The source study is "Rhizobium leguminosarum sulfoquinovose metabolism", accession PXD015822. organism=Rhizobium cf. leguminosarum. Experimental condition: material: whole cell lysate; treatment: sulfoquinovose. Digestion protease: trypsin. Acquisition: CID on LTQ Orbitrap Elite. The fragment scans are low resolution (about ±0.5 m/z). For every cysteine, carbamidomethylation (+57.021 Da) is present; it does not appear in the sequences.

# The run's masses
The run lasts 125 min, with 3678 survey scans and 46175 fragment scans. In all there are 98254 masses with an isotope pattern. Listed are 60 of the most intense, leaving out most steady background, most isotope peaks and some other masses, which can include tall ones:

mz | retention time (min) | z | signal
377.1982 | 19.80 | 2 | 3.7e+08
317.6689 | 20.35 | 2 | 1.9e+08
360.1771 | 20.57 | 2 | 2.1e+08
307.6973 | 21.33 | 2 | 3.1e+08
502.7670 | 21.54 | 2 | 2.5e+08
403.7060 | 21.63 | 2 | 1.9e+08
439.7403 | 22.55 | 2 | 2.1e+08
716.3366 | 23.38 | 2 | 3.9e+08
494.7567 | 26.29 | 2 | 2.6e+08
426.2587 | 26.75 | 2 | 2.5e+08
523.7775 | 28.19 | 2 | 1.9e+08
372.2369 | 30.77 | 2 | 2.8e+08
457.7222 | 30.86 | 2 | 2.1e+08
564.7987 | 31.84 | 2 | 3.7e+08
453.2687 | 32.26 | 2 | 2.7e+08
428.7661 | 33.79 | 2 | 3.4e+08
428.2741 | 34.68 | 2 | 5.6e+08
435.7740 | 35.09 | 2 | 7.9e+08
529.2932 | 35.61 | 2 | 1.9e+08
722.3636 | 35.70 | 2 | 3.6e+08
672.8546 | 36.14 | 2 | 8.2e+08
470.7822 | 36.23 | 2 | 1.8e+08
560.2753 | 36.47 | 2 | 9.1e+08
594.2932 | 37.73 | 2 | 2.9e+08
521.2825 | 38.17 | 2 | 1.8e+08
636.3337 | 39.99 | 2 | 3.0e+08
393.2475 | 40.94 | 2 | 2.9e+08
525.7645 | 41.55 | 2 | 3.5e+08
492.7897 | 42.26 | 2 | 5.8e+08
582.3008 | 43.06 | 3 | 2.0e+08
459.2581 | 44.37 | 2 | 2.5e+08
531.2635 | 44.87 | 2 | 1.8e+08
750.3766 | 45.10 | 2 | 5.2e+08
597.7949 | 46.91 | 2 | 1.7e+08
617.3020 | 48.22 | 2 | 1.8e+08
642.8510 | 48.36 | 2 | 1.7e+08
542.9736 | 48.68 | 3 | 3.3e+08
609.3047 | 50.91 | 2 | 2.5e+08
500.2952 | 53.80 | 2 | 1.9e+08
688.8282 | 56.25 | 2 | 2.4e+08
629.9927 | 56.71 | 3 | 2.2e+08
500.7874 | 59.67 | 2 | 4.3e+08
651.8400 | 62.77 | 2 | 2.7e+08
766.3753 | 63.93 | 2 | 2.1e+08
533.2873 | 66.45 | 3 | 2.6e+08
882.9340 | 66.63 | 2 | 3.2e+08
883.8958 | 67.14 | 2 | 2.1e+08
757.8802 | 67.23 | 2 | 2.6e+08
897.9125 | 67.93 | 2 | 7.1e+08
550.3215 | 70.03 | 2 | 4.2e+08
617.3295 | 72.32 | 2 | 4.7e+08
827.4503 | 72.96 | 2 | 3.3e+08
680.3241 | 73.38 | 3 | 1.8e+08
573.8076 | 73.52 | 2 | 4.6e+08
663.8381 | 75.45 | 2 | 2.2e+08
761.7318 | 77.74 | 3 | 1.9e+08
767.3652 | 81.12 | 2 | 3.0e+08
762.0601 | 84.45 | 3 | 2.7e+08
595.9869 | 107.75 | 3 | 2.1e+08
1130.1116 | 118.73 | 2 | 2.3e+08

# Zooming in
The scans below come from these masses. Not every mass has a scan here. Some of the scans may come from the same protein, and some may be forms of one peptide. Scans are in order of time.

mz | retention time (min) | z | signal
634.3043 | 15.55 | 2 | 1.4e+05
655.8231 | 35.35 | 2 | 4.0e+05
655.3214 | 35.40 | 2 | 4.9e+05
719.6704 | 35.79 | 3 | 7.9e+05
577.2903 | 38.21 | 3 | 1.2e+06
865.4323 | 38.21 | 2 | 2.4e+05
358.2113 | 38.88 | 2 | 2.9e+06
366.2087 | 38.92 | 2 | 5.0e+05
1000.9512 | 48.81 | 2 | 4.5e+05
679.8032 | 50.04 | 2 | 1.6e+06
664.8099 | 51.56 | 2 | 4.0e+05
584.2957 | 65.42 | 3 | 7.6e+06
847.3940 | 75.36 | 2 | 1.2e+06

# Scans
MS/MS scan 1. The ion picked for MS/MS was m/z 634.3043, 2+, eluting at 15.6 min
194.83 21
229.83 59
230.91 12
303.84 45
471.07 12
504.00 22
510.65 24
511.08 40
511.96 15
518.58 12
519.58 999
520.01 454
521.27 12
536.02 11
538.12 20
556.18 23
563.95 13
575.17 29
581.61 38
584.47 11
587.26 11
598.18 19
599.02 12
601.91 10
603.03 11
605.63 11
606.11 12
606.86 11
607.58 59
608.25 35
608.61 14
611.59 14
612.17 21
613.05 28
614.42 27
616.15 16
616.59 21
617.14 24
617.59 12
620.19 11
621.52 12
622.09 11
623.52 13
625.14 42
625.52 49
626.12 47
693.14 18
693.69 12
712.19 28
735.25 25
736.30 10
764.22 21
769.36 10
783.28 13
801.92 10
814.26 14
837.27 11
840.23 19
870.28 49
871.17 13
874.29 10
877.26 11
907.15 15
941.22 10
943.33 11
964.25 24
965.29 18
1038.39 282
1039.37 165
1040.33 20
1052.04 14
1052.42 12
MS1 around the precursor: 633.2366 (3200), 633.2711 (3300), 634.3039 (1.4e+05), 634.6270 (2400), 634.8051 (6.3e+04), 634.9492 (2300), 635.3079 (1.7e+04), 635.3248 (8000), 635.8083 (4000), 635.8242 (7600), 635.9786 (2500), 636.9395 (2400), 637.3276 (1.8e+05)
Proposed peptides: {"TQPASAHAAEER": 0.99}
Fragment annotation:
y4: 504.00
y10-H2O++: 510.65
y10++: 519.58
b6-H2O: 538.12
b6: 556.18
y5: 575.17
precursor-H2O++: 625.14
y6: 712.19
b8: 764.22
y8: 870.28
y8 13C: 871.17
b10: 964.25
b10 13C: 965.29
y10: 1038.39
y10 13C: 1039.37

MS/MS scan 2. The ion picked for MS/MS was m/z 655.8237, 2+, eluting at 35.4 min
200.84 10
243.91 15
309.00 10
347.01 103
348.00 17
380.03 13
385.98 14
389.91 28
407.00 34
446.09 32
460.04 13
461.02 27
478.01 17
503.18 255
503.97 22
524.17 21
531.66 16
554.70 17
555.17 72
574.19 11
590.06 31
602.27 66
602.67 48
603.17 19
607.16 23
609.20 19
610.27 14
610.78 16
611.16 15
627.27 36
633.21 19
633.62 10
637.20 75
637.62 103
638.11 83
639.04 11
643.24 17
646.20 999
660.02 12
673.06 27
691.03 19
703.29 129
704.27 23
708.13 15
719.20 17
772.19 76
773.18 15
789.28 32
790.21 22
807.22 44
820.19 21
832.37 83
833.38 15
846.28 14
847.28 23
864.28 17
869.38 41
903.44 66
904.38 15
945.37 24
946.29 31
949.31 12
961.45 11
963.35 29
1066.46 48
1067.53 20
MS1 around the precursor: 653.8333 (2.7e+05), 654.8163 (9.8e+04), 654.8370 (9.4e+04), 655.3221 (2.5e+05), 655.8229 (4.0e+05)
Proposed peptides: {"QDYAETVGVTAR isolated at M+1": 0.99}
Fragment annotation:
y3: 347.01
b3-NH3: 389.91
b3: 407.00
y4: 446.09
b4-NH3: 461.02
y5: 503.18
b5-NH3: 590.06
y6: 602.27
b5: 607.16
precursor-H2O++: 646.20
y7: 703.29
y7 13C: 704.27
b7-H2O: 789.28
b7: 807.22
y8: 832.37
y8 13C: 833.38
b8-NH3: 847.28
y9: 903.44
y9 13C: 904.38
b9-H2O: 945.37
b9-NH3: 946.29
b9: 963.35
y10: 1066.46
y10 13C: 1067.53

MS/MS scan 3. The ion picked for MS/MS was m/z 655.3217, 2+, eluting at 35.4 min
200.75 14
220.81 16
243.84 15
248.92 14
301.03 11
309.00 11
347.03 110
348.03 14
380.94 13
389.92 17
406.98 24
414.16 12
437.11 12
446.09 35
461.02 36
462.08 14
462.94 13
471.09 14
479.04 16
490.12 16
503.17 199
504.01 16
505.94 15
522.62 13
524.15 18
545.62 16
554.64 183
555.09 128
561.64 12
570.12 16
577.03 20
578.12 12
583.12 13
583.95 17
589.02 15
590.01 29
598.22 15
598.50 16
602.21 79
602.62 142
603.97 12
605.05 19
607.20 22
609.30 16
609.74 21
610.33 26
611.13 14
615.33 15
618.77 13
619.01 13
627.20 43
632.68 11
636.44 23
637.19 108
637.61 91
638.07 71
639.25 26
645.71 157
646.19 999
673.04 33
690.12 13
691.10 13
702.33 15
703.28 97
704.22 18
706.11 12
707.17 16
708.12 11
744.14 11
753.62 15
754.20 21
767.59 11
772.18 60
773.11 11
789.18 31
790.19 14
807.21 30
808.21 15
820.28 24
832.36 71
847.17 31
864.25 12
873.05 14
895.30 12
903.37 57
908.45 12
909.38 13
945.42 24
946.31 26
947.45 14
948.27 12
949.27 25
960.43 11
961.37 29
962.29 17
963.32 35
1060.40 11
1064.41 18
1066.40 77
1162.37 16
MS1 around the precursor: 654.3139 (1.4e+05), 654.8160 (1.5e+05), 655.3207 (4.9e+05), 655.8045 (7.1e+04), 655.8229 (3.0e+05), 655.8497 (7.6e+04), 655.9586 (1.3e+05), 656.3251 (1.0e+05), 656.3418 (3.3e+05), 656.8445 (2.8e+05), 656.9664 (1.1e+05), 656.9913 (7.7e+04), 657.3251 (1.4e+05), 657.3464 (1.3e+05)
Proposed peptides: {"QDYAETVGVTAR": 0.99}
Fragment annotation:
y3: 347.03
b3: 406.98
y4: 446.09
b4-NH3: 461.02
b4-NH3 13C: 462.08
y5: 503.17
y5 13C: 504.01
b5-NH3: 590.01
y6: 602.21
b5: 607.20
precursor-H2O++: 646.19
y7: 703.28
y7 13C: 704.22
b7-H2O: 789.18
b7: 807.21
b7 13C: 808.21
y8: 832.36
b8-NH3: 847.17
y9: 903.37
b9-H2O: 945.42
b9-NH3: 946.31
b9-NH3 13C: 947.45
b9: 963.32
y10: 1066.40

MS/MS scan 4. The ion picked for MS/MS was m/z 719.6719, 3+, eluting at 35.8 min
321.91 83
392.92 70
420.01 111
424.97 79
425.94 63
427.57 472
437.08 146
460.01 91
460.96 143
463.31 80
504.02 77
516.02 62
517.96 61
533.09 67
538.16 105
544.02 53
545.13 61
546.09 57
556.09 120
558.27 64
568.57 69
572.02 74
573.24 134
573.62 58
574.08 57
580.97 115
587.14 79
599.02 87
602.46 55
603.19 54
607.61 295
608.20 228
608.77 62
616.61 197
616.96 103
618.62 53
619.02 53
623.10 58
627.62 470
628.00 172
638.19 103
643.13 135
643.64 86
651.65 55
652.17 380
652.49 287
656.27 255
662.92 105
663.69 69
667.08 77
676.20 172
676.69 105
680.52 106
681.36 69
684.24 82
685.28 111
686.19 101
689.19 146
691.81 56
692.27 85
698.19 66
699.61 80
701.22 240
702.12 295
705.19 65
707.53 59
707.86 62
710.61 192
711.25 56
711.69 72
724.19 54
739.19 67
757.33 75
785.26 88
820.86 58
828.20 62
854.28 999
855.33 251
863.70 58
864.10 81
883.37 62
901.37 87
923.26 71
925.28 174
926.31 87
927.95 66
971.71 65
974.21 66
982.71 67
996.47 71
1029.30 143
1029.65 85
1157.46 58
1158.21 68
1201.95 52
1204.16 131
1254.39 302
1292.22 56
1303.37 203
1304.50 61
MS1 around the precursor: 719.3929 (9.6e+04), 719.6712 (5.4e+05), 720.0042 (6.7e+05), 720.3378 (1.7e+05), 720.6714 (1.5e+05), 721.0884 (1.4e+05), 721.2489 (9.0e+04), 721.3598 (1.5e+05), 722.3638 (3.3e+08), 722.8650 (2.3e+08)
Proposed peptides: {"RDDDAVAADMTAAPPAASQQR": 0.99}
Fragment annotation:
y8++: 427.57
b5-NH3: 556.09
b5: 573.24
b11++: 580.97
b12-H2O++: 607.61
b12++: 616.61
y6-NH3 or b13-H2O++: 643.13
b13++: 652.17
b14++: 701.22
y14++: 707.86
y7-H2O: 739.19
y7: 757.33
b16++: 785.26
y8: 854.28
y8 13C: 855.33
b18++: 864.10
y9: 925.28
y9 13C: 926.31
b19++: 927.95
y10: 996.47
b13: 1303.37
b13 13C: 1304.50

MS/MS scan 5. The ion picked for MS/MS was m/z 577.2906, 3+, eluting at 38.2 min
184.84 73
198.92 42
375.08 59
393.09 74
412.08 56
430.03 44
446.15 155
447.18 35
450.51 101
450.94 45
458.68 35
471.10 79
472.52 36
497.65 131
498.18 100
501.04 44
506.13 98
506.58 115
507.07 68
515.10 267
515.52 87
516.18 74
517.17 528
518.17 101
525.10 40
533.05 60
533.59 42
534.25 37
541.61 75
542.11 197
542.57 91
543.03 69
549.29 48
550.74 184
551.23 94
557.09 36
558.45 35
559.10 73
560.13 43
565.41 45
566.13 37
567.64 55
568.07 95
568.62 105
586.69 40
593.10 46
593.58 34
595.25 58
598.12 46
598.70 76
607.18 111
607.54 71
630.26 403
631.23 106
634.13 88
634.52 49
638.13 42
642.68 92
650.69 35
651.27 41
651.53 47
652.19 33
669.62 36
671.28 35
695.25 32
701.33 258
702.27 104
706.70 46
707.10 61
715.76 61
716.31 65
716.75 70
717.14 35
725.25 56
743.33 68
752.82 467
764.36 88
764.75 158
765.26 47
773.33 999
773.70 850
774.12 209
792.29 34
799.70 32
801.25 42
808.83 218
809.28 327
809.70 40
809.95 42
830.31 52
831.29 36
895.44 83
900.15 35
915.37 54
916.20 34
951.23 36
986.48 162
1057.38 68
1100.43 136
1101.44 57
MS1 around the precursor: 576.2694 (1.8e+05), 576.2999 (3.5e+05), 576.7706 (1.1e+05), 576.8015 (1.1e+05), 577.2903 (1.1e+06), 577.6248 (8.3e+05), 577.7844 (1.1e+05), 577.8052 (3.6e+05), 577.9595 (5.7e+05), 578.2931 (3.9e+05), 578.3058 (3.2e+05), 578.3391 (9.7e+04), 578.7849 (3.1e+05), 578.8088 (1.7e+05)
Proposed peptides: {"LADENKNDEALAALDK": 0.99}
Fragment annotation:
y3: 375.08
y4: 446.15
y4 13C: 447.18
b8++: 450.51
b9-H2O++: 506.13
b9++: 515.10
y5: 517.17
y5 13C: 518.17
b5-H2O: 525.10
b10-NH3++ or b10-H2O++: 542.11
b10++: 550.74
b11++: 607.18
y6: 630.26
y6 13C: 631.23
b12++: 642.68
y12++: 651.27
b6: 671.28
y7: 701.33
y7 13C: 702.27
y13++: 715.76
y14-H2O++: 764.36
y14++: 773.33
b15++: 792.29
y15++: 809.28
y8: 830.31
y8 13C: 831.29
b10: 1100.43
b10 13C: 1101.44

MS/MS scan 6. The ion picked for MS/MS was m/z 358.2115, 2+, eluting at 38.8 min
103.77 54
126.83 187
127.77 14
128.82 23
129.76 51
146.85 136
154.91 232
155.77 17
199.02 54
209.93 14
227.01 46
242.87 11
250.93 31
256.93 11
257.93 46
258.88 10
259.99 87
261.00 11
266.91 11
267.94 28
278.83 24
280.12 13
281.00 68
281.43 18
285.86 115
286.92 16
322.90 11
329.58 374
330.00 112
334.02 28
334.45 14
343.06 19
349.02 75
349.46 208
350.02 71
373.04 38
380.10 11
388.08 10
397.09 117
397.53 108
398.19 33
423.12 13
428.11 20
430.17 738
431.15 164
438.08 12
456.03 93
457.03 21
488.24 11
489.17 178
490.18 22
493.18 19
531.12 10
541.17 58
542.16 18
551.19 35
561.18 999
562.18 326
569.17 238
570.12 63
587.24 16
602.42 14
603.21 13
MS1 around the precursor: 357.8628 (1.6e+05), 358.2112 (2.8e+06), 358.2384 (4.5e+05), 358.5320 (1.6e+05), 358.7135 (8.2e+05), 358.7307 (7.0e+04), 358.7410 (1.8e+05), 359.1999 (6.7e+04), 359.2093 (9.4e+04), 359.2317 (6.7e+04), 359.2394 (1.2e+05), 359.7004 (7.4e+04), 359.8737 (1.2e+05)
Proposed peptides: {"GPMGLLK": 0.99}
Fragment annotation:
immonium M: 103.77
a2: 126.83
y1: 146.85
b2: 154.91
a3: 257.93
y2: 259.99
b3-H2O: 267.94
y5++: 281.00
b3: 285.86
y6++: 329.58
precursor-H2O++: 349.02
y3: 373.04
a5: 428.11
y4: 430.17
y4 13C: 431.15
b5: 456.03
b5 13C: 457.03
a6: 541.17
b6-H2O: 551.19
y5: 561.18
y5 13C: 562.18
b6: 569.17
b6 13C: 570.12

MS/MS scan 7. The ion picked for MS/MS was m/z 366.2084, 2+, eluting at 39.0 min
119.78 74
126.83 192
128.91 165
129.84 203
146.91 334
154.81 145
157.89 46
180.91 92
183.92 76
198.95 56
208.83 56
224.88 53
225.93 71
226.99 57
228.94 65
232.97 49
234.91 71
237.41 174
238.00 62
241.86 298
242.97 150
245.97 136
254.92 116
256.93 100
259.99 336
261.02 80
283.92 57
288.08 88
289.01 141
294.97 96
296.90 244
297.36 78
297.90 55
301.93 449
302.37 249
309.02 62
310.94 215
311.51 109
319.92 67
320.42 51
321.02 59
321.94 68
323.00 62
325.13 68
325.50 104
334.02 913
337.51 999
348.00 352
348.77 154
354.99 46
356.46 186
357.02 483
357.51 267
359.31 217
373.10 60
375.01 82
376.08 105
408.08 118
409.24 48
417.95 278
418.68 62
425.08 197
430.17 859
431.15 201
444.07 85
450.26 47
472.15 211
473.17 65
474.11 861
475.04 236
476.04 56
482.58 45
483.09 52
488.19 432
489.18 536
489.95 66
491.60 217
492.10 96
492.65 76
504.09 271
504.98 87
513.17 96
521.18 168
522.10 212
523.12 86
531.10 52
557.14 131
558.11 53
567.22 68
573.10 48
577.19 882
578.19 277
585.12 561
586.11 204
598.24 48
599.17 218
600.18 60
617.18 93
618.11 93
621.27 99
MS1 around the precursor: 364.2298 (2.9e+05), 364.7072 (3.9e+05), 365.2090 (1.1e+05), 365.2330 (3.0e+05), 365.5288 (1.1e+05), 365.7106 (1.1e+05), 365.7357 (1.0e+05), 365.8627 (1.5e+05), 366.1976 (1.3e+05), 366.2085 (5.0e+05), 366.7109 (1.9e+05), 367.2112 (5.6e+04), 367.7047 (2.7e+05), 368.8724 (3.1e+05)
Relative to scan 6, the neutral mass is about 15.99 Da heavier. Shared peaks include that scan's y1, y2, y3 and y4. Shifted by that mass, divided by the ion's charge: scan 6's b3 to 301.93, b5 to 472.15, b6 to 585.12, y5 to 577.19, y6++ to 337.51.
Proposed peptides: {"GPM[Oxidation]GLLK": 0.95}
Fragment annotation:
y1-H2O: 128.91
y1: 146.91
y2: 259.99
b3-H2O: 283.92
b3: 301.93
y6++: 337.51
precursor-H2O++: 357.02
y3: 373.10
y4: 430.17
y4 13C: 431.15
b5: 472.15
b5 13C: 473.17
b6-H2O: 567.22
y5: 577.19
y5 13C: 578.19
b6: 585.12
b6 13C: 586.11

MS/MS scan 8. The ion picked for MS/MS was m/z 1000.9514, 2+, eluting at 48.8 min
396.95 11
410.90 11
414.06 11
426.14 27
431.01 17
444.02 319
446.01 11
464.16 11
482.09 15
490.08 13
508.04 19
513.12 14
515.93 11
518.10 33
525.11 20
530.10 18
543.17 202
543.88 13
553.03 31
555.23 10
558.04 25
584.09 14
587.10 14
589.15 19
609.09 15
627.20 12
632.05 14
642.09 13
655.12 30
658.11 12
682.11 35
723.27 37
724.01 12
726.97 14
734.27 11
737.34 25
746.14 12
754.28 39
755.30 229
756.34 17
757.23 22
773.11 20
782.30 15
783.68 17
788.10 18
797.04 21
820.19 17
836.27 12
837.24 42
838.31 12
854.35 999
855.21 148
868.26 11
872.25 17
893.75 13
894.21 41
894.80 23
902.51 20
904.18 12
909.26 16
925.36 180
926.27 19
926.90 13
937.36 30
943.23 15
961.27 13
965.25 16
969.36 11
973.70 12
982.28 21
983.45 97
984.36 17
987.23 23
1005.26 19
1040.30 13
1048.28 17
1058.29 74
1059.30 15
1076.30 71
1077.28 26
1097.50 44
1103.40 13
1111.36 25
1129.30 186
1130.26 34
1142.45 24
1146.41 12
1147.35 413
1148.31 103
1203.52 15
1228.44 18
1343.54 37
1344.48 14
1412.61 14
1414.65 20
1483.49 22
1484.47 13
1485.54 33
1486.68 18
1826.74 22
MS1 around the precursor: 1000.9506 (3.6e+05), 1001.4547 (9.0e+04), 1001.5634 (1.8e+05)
Against scan 4, the neutral mass is about 156.11 Da lighter. Recurring here: that scan's y7, y8 and y9. Shifted by that mass: scan 4's b13 to 1147.35 (b12 here).
Proposed peptides: {"DDDAVAADMTAAPPAASQQR": 0.99}
Fragment annotation:
y4: 518.10
b8-H2O: 755.30
b8-H2O 13C: 756.34
y7: 757.23
b8: 773.11
y8-NH3: 837.24
y8-NH3 13C: 838.31
y8: 854.35
y8 13C: 855.21
y9: 925.36
y9 13C: 926.27
b10-H2O: 987.23
b11-H2O: 1058.29
b11-H2O 13C: 1059.30
b11: 1076.30
b11 13C: 1077.28
y11: 1097.50
b12-H2O: 1129.30
b12-H2O 13C: 1130.26
b12: 1147.35
b12 13C: 1148.31
y13: 1343.54
y13 13C: 1344.48
b16: 1483.49
b16 13C: 1484.47
y15: 1485.54
y15 13C: 1486.68
b19: 1826.74

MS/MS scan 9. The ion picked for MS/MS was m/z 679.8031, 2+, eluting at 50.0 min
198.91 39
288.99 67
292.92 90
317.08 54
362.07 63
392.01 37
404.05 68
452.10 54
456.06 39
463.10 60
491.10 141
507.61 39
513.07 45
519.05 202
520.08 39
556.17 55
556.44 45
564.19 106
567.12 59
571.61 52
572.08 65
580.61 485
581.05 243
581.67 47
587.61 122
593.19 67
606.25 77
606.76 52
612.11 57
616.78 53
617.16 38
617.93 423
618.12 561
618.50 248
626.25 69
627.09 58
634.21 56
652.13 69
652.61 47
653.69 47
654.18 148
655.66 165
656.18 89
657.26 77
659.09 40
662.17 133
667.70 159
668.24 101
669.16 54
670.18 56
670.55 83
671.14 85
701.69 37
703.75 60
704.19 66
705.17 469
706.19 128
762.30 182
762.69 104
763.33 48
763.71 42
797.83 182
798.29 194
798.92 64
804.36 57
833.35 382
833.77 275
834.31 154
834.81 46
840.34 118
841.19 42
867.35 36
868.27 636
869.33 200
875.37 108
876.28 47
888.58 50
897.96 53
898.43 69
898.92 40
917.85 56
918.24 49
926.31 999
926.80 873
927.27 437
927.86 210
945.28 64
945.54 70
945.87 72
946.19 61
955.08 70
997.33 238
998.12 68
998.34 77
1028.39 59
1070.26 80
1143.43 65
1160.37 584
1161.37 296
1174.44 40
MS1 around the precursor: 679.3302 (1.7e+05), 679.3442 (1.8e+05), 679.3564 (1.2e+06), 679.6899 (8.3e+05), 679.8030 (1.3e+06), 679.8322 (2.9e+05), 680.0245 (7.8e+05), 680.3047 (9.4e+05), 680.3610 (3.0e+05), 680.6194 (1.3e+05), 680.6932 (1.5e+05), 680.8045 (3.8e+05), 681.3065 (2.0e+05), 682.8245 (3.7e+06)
Proposed peptides: {"VVYEYWDDNR": 0.99}
Fragment annotation:
y2: 288.99
b3: 362.07
y3: 404.05
a4: 463.10
b4: 491.10
y4: 519.05
y4 13C: 520.08
y8++: 580.61
a5: 626.25
b5: 654.18
precursor-H2O++: 670.55
y5: 705.17
y5 13C: 706.19
b6: 840.34
b6 13C: 841.19
y6: 868.27
y6 13C: 869.33
y7: 997.33
b8: 1070.26
y8-NH3: 1143.43
y8: 1160.37
y8 13C: 1161.37

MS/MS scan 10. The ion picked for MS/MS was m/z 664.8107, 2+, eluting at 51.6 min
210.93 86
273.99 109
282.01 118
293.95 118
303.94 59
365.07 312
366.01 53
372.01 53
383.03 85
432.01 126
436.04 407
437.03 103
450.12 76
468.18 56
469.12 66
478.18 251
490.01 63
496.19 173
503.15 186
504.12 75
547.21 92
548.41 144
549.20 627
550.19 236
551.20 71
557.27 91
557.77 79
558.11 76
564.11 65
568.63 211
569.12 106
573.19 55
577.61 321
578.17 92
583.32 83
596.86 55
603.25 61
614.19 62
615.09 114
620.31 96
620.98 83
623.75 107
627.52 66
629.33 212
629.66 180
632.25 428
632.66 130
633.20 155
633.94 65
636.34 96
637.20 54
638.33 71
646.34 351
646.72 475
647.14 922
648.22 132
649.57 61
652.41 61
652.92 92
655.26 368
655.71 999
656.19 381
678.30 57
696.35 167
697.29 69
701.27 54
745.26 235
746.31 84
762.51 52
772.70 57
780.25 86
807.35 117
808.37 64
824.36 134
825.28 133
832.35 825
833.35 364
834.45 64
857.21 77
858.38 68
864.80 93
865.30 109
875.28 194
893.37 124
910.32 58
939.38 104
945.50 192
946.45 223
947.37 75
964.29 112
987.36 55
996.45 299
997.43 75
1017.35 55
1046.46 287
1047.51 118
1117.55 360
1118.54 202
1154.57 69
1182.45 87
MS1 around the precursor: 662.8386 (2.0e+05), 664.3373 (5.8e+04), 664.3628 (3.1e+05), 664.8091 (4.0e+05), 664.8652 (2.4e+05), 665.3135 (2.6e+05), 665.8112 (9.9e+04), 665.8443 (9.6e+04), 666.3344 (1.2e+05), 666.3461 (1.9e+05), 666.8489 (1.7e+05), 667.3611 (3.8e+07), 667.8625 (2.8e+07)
Proposed peptides: {"SSGTGDQFLAAM[Oxidation]K": 0.99}
Fragment annotation:
y2: 293.95
y3: 365.07
y3 13C: 366.01
b5-H2O: 372.01
y4: 436.04
y4 13C: 437.03
y5: 549.20
y5 13C: 550.19
y11++: 577.61
b7-H2O: 615.09
precursor-H2O++: 655.71
y6-H2O: 678.30
y6: 696.35
y6 13C: 697.29
b8: 780.25
y7-NH3: 807.35
y7-NH3 13C: 808.37
y7: 824.36
b9-H2O: 875.28
b9: 893.37
y8: 939.38
b10-H2O: 946.45
b10: 964.29
y9: 996.45
y9 13C: 997.43
b11-H2O: 1017.35
b12: 1182.45

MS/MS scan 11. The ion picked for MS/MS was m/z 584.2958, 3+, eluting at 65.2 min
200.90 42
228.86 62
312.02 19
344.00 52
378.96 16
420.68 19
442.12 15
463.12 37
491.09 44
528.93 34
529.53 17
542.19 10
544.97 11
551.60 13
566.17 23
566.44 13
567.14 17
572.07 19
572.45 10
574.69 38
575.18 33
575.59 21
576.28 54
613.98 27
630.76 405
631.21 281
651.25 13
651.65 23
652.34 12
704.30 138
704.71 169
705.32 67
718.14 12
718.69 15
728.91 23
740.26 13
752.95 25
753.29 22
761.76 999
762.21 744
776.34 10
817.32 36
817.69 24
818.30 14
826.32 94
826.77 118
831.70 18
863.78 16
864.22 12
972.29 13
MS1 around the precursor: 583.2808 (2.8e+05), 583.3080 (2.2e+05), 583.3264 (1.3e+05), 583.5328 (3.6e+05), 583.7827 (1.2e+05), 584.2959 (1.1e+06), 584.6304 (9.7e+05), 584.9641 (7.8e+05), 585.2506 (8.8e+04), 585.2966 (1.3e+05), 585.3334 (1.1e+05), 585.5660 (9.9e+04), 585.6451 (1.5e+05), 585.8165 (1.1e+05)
Proposed peptides: {"VEDFPPVVQAELDHR": 0.90}
Fragment annotation:
a2: 200.90
b2: 228.86
b3: 344.00
a4: 463.12
b4: 491.09
y11++: 630.76
y12++: 704.71
y13-H2O++: 752.95
y13++: 761.76
y14-H2O++: 817.32
y14++: 826.77

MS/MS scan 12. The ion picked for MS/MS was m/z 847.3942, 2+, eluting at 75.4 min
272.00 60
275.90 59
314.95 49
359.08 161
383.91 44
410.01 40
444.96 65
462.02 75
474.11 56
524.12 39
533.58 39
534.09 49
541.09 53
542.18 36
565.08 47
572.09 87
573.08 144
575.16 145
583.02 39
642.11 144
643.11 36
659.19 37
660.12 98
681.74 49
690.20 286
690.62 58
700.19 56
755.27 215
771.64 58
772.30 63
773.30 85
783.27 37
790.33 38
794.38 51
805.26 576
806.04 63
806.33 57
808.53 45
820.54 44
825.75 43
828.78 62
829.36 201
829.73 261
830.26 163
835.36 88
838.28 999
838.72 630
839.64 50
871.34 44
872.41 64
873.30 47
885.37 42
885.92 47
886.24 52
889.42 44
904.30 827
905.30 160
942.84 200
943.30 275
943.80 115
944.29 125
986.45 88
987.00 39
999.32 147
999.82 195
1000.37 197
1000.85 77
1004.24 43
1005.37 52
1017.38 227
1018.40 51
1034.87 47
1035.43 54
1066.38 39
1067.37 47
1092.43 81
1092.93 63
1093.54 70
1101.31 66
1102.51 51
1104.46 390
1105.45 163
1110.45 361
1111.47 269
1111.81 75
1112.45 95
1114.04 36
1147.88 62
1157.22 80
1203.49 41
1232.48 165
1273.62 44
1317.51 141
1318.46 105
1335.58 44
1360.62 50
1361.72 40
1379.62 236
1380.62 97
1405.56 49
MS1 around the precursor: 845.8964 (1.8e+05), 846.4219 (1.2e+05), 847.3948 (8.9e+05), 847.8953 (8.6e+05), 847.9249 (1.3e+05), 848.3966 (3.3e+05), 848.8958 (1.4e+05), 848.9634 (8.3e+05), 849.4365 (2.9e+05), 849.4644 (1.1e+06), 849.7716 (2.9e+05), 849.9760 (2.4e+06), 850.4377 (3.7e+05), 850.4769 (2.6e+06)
Proposed peptides: {"QWFQSIVDDTDSPR": 0.99}
Fragment annotation:
y2: 272.00
y3: 359.08
b3: 462.02
y4: 474.11
b4-H2O: 572.09
b4-NH3: 573.08
y5: 575.16
b5-H2O: 659.19
b5-NH3: 660.12
y6: 690.20
b6-H2O: 772.30
b6-NH3: 773.30
y13++: 783.27
b6: 790.33
y7: 805.26
precursor-H2O++: 838.28
b7-H2O: 871.34
b7-NH3: 872.41
y8-H2O: 886.24
b7: 889.42
y8: 904.30
y8 13C: 905.30
b8-H2O: 986.45
y9-H2O: 999.32
y9-NH3: 1000.37
y9: 1017.38
y9 13C: 1018.40
b9-H2O: 1101.31
y10: 1104.46
y10 13C: 1105.45
b10-NH3: 1203.49
y11: 1232.48
b11-H2O: 1317.51
b11: 1335.58
y12: 1379.62
y12 13C: 1380.62
b12-NH3: 1405.56

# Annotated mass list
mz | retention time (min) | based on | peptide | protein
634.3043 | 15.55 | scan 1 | TQPASAHAAEER | ftsZ
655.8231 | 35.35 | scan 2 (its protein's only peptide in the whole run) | QDYAETVGVTAR isolated at M+1 | SDR family NAD(P)-dependent oxidoreductase (A0A7Y2R6P3) (rests on one peptide)
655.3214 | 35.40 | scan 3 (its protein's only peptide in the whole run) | QDYAETVGVTAR | SDR family NAD(P)-dependent oxidoreductase (A0A7Y2R6P3) (rests on one peptide)
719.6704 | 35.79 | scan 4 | RDDDAVAADMTAAPPAASQQR | ftsZ
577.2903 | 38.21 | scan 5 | LADENKNDEALAALDK | Ancillary SecYEG translocon subunit (A0A7Y2RC52)
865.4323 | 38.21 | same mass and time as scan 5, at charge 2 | LADENKNDEALAALDK | Ancillary SecYEG translocon subunit (A0A7Y2RC52)
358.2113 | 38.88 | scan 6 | GPMGLLK | ftsZ
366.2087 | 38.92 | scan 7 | GPM[Oxidation]GLLK | ftsZ
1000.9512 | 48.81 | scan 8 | DDDAVAADMTAAPPAASQQR | ftsZ
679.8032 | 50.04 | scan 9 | VVYEYWDDNR | Ancillary SecYEG translocon subunit (A0A7Y2RC52)
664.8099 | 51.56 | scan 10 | SSGTGDQFLAAM[Oxidation]K | Ancillary SecYEG translocon subunit (A0A7Y2RC52)
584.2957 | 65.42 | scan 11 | VEDFPPVVQAELDHR | ftsZ
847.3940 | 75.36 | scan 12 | QWFQSIVDDTDSPR | Ancillary SecYEG translocon subunit (A0A7Y2RC52)

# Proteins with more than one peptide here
- Scans 1, 4, 6, 7, 8 and 11: 5 peptides of Cell division protein FtsZ (ftsZ, A0AAJ3A9B5, Rhizobium laguerreae). These scans cover residues 466-499 and 508-528 of its 575 residues.
- Scans 5, 9, 10 and 12: 4 peptides of Ancillary SecYEG translocon subunit (HLI17_33710, A0A7Y2RC52, Rhizobium laguerreae). These scans cover residues 47-85 and 190-203 of its 227 residues.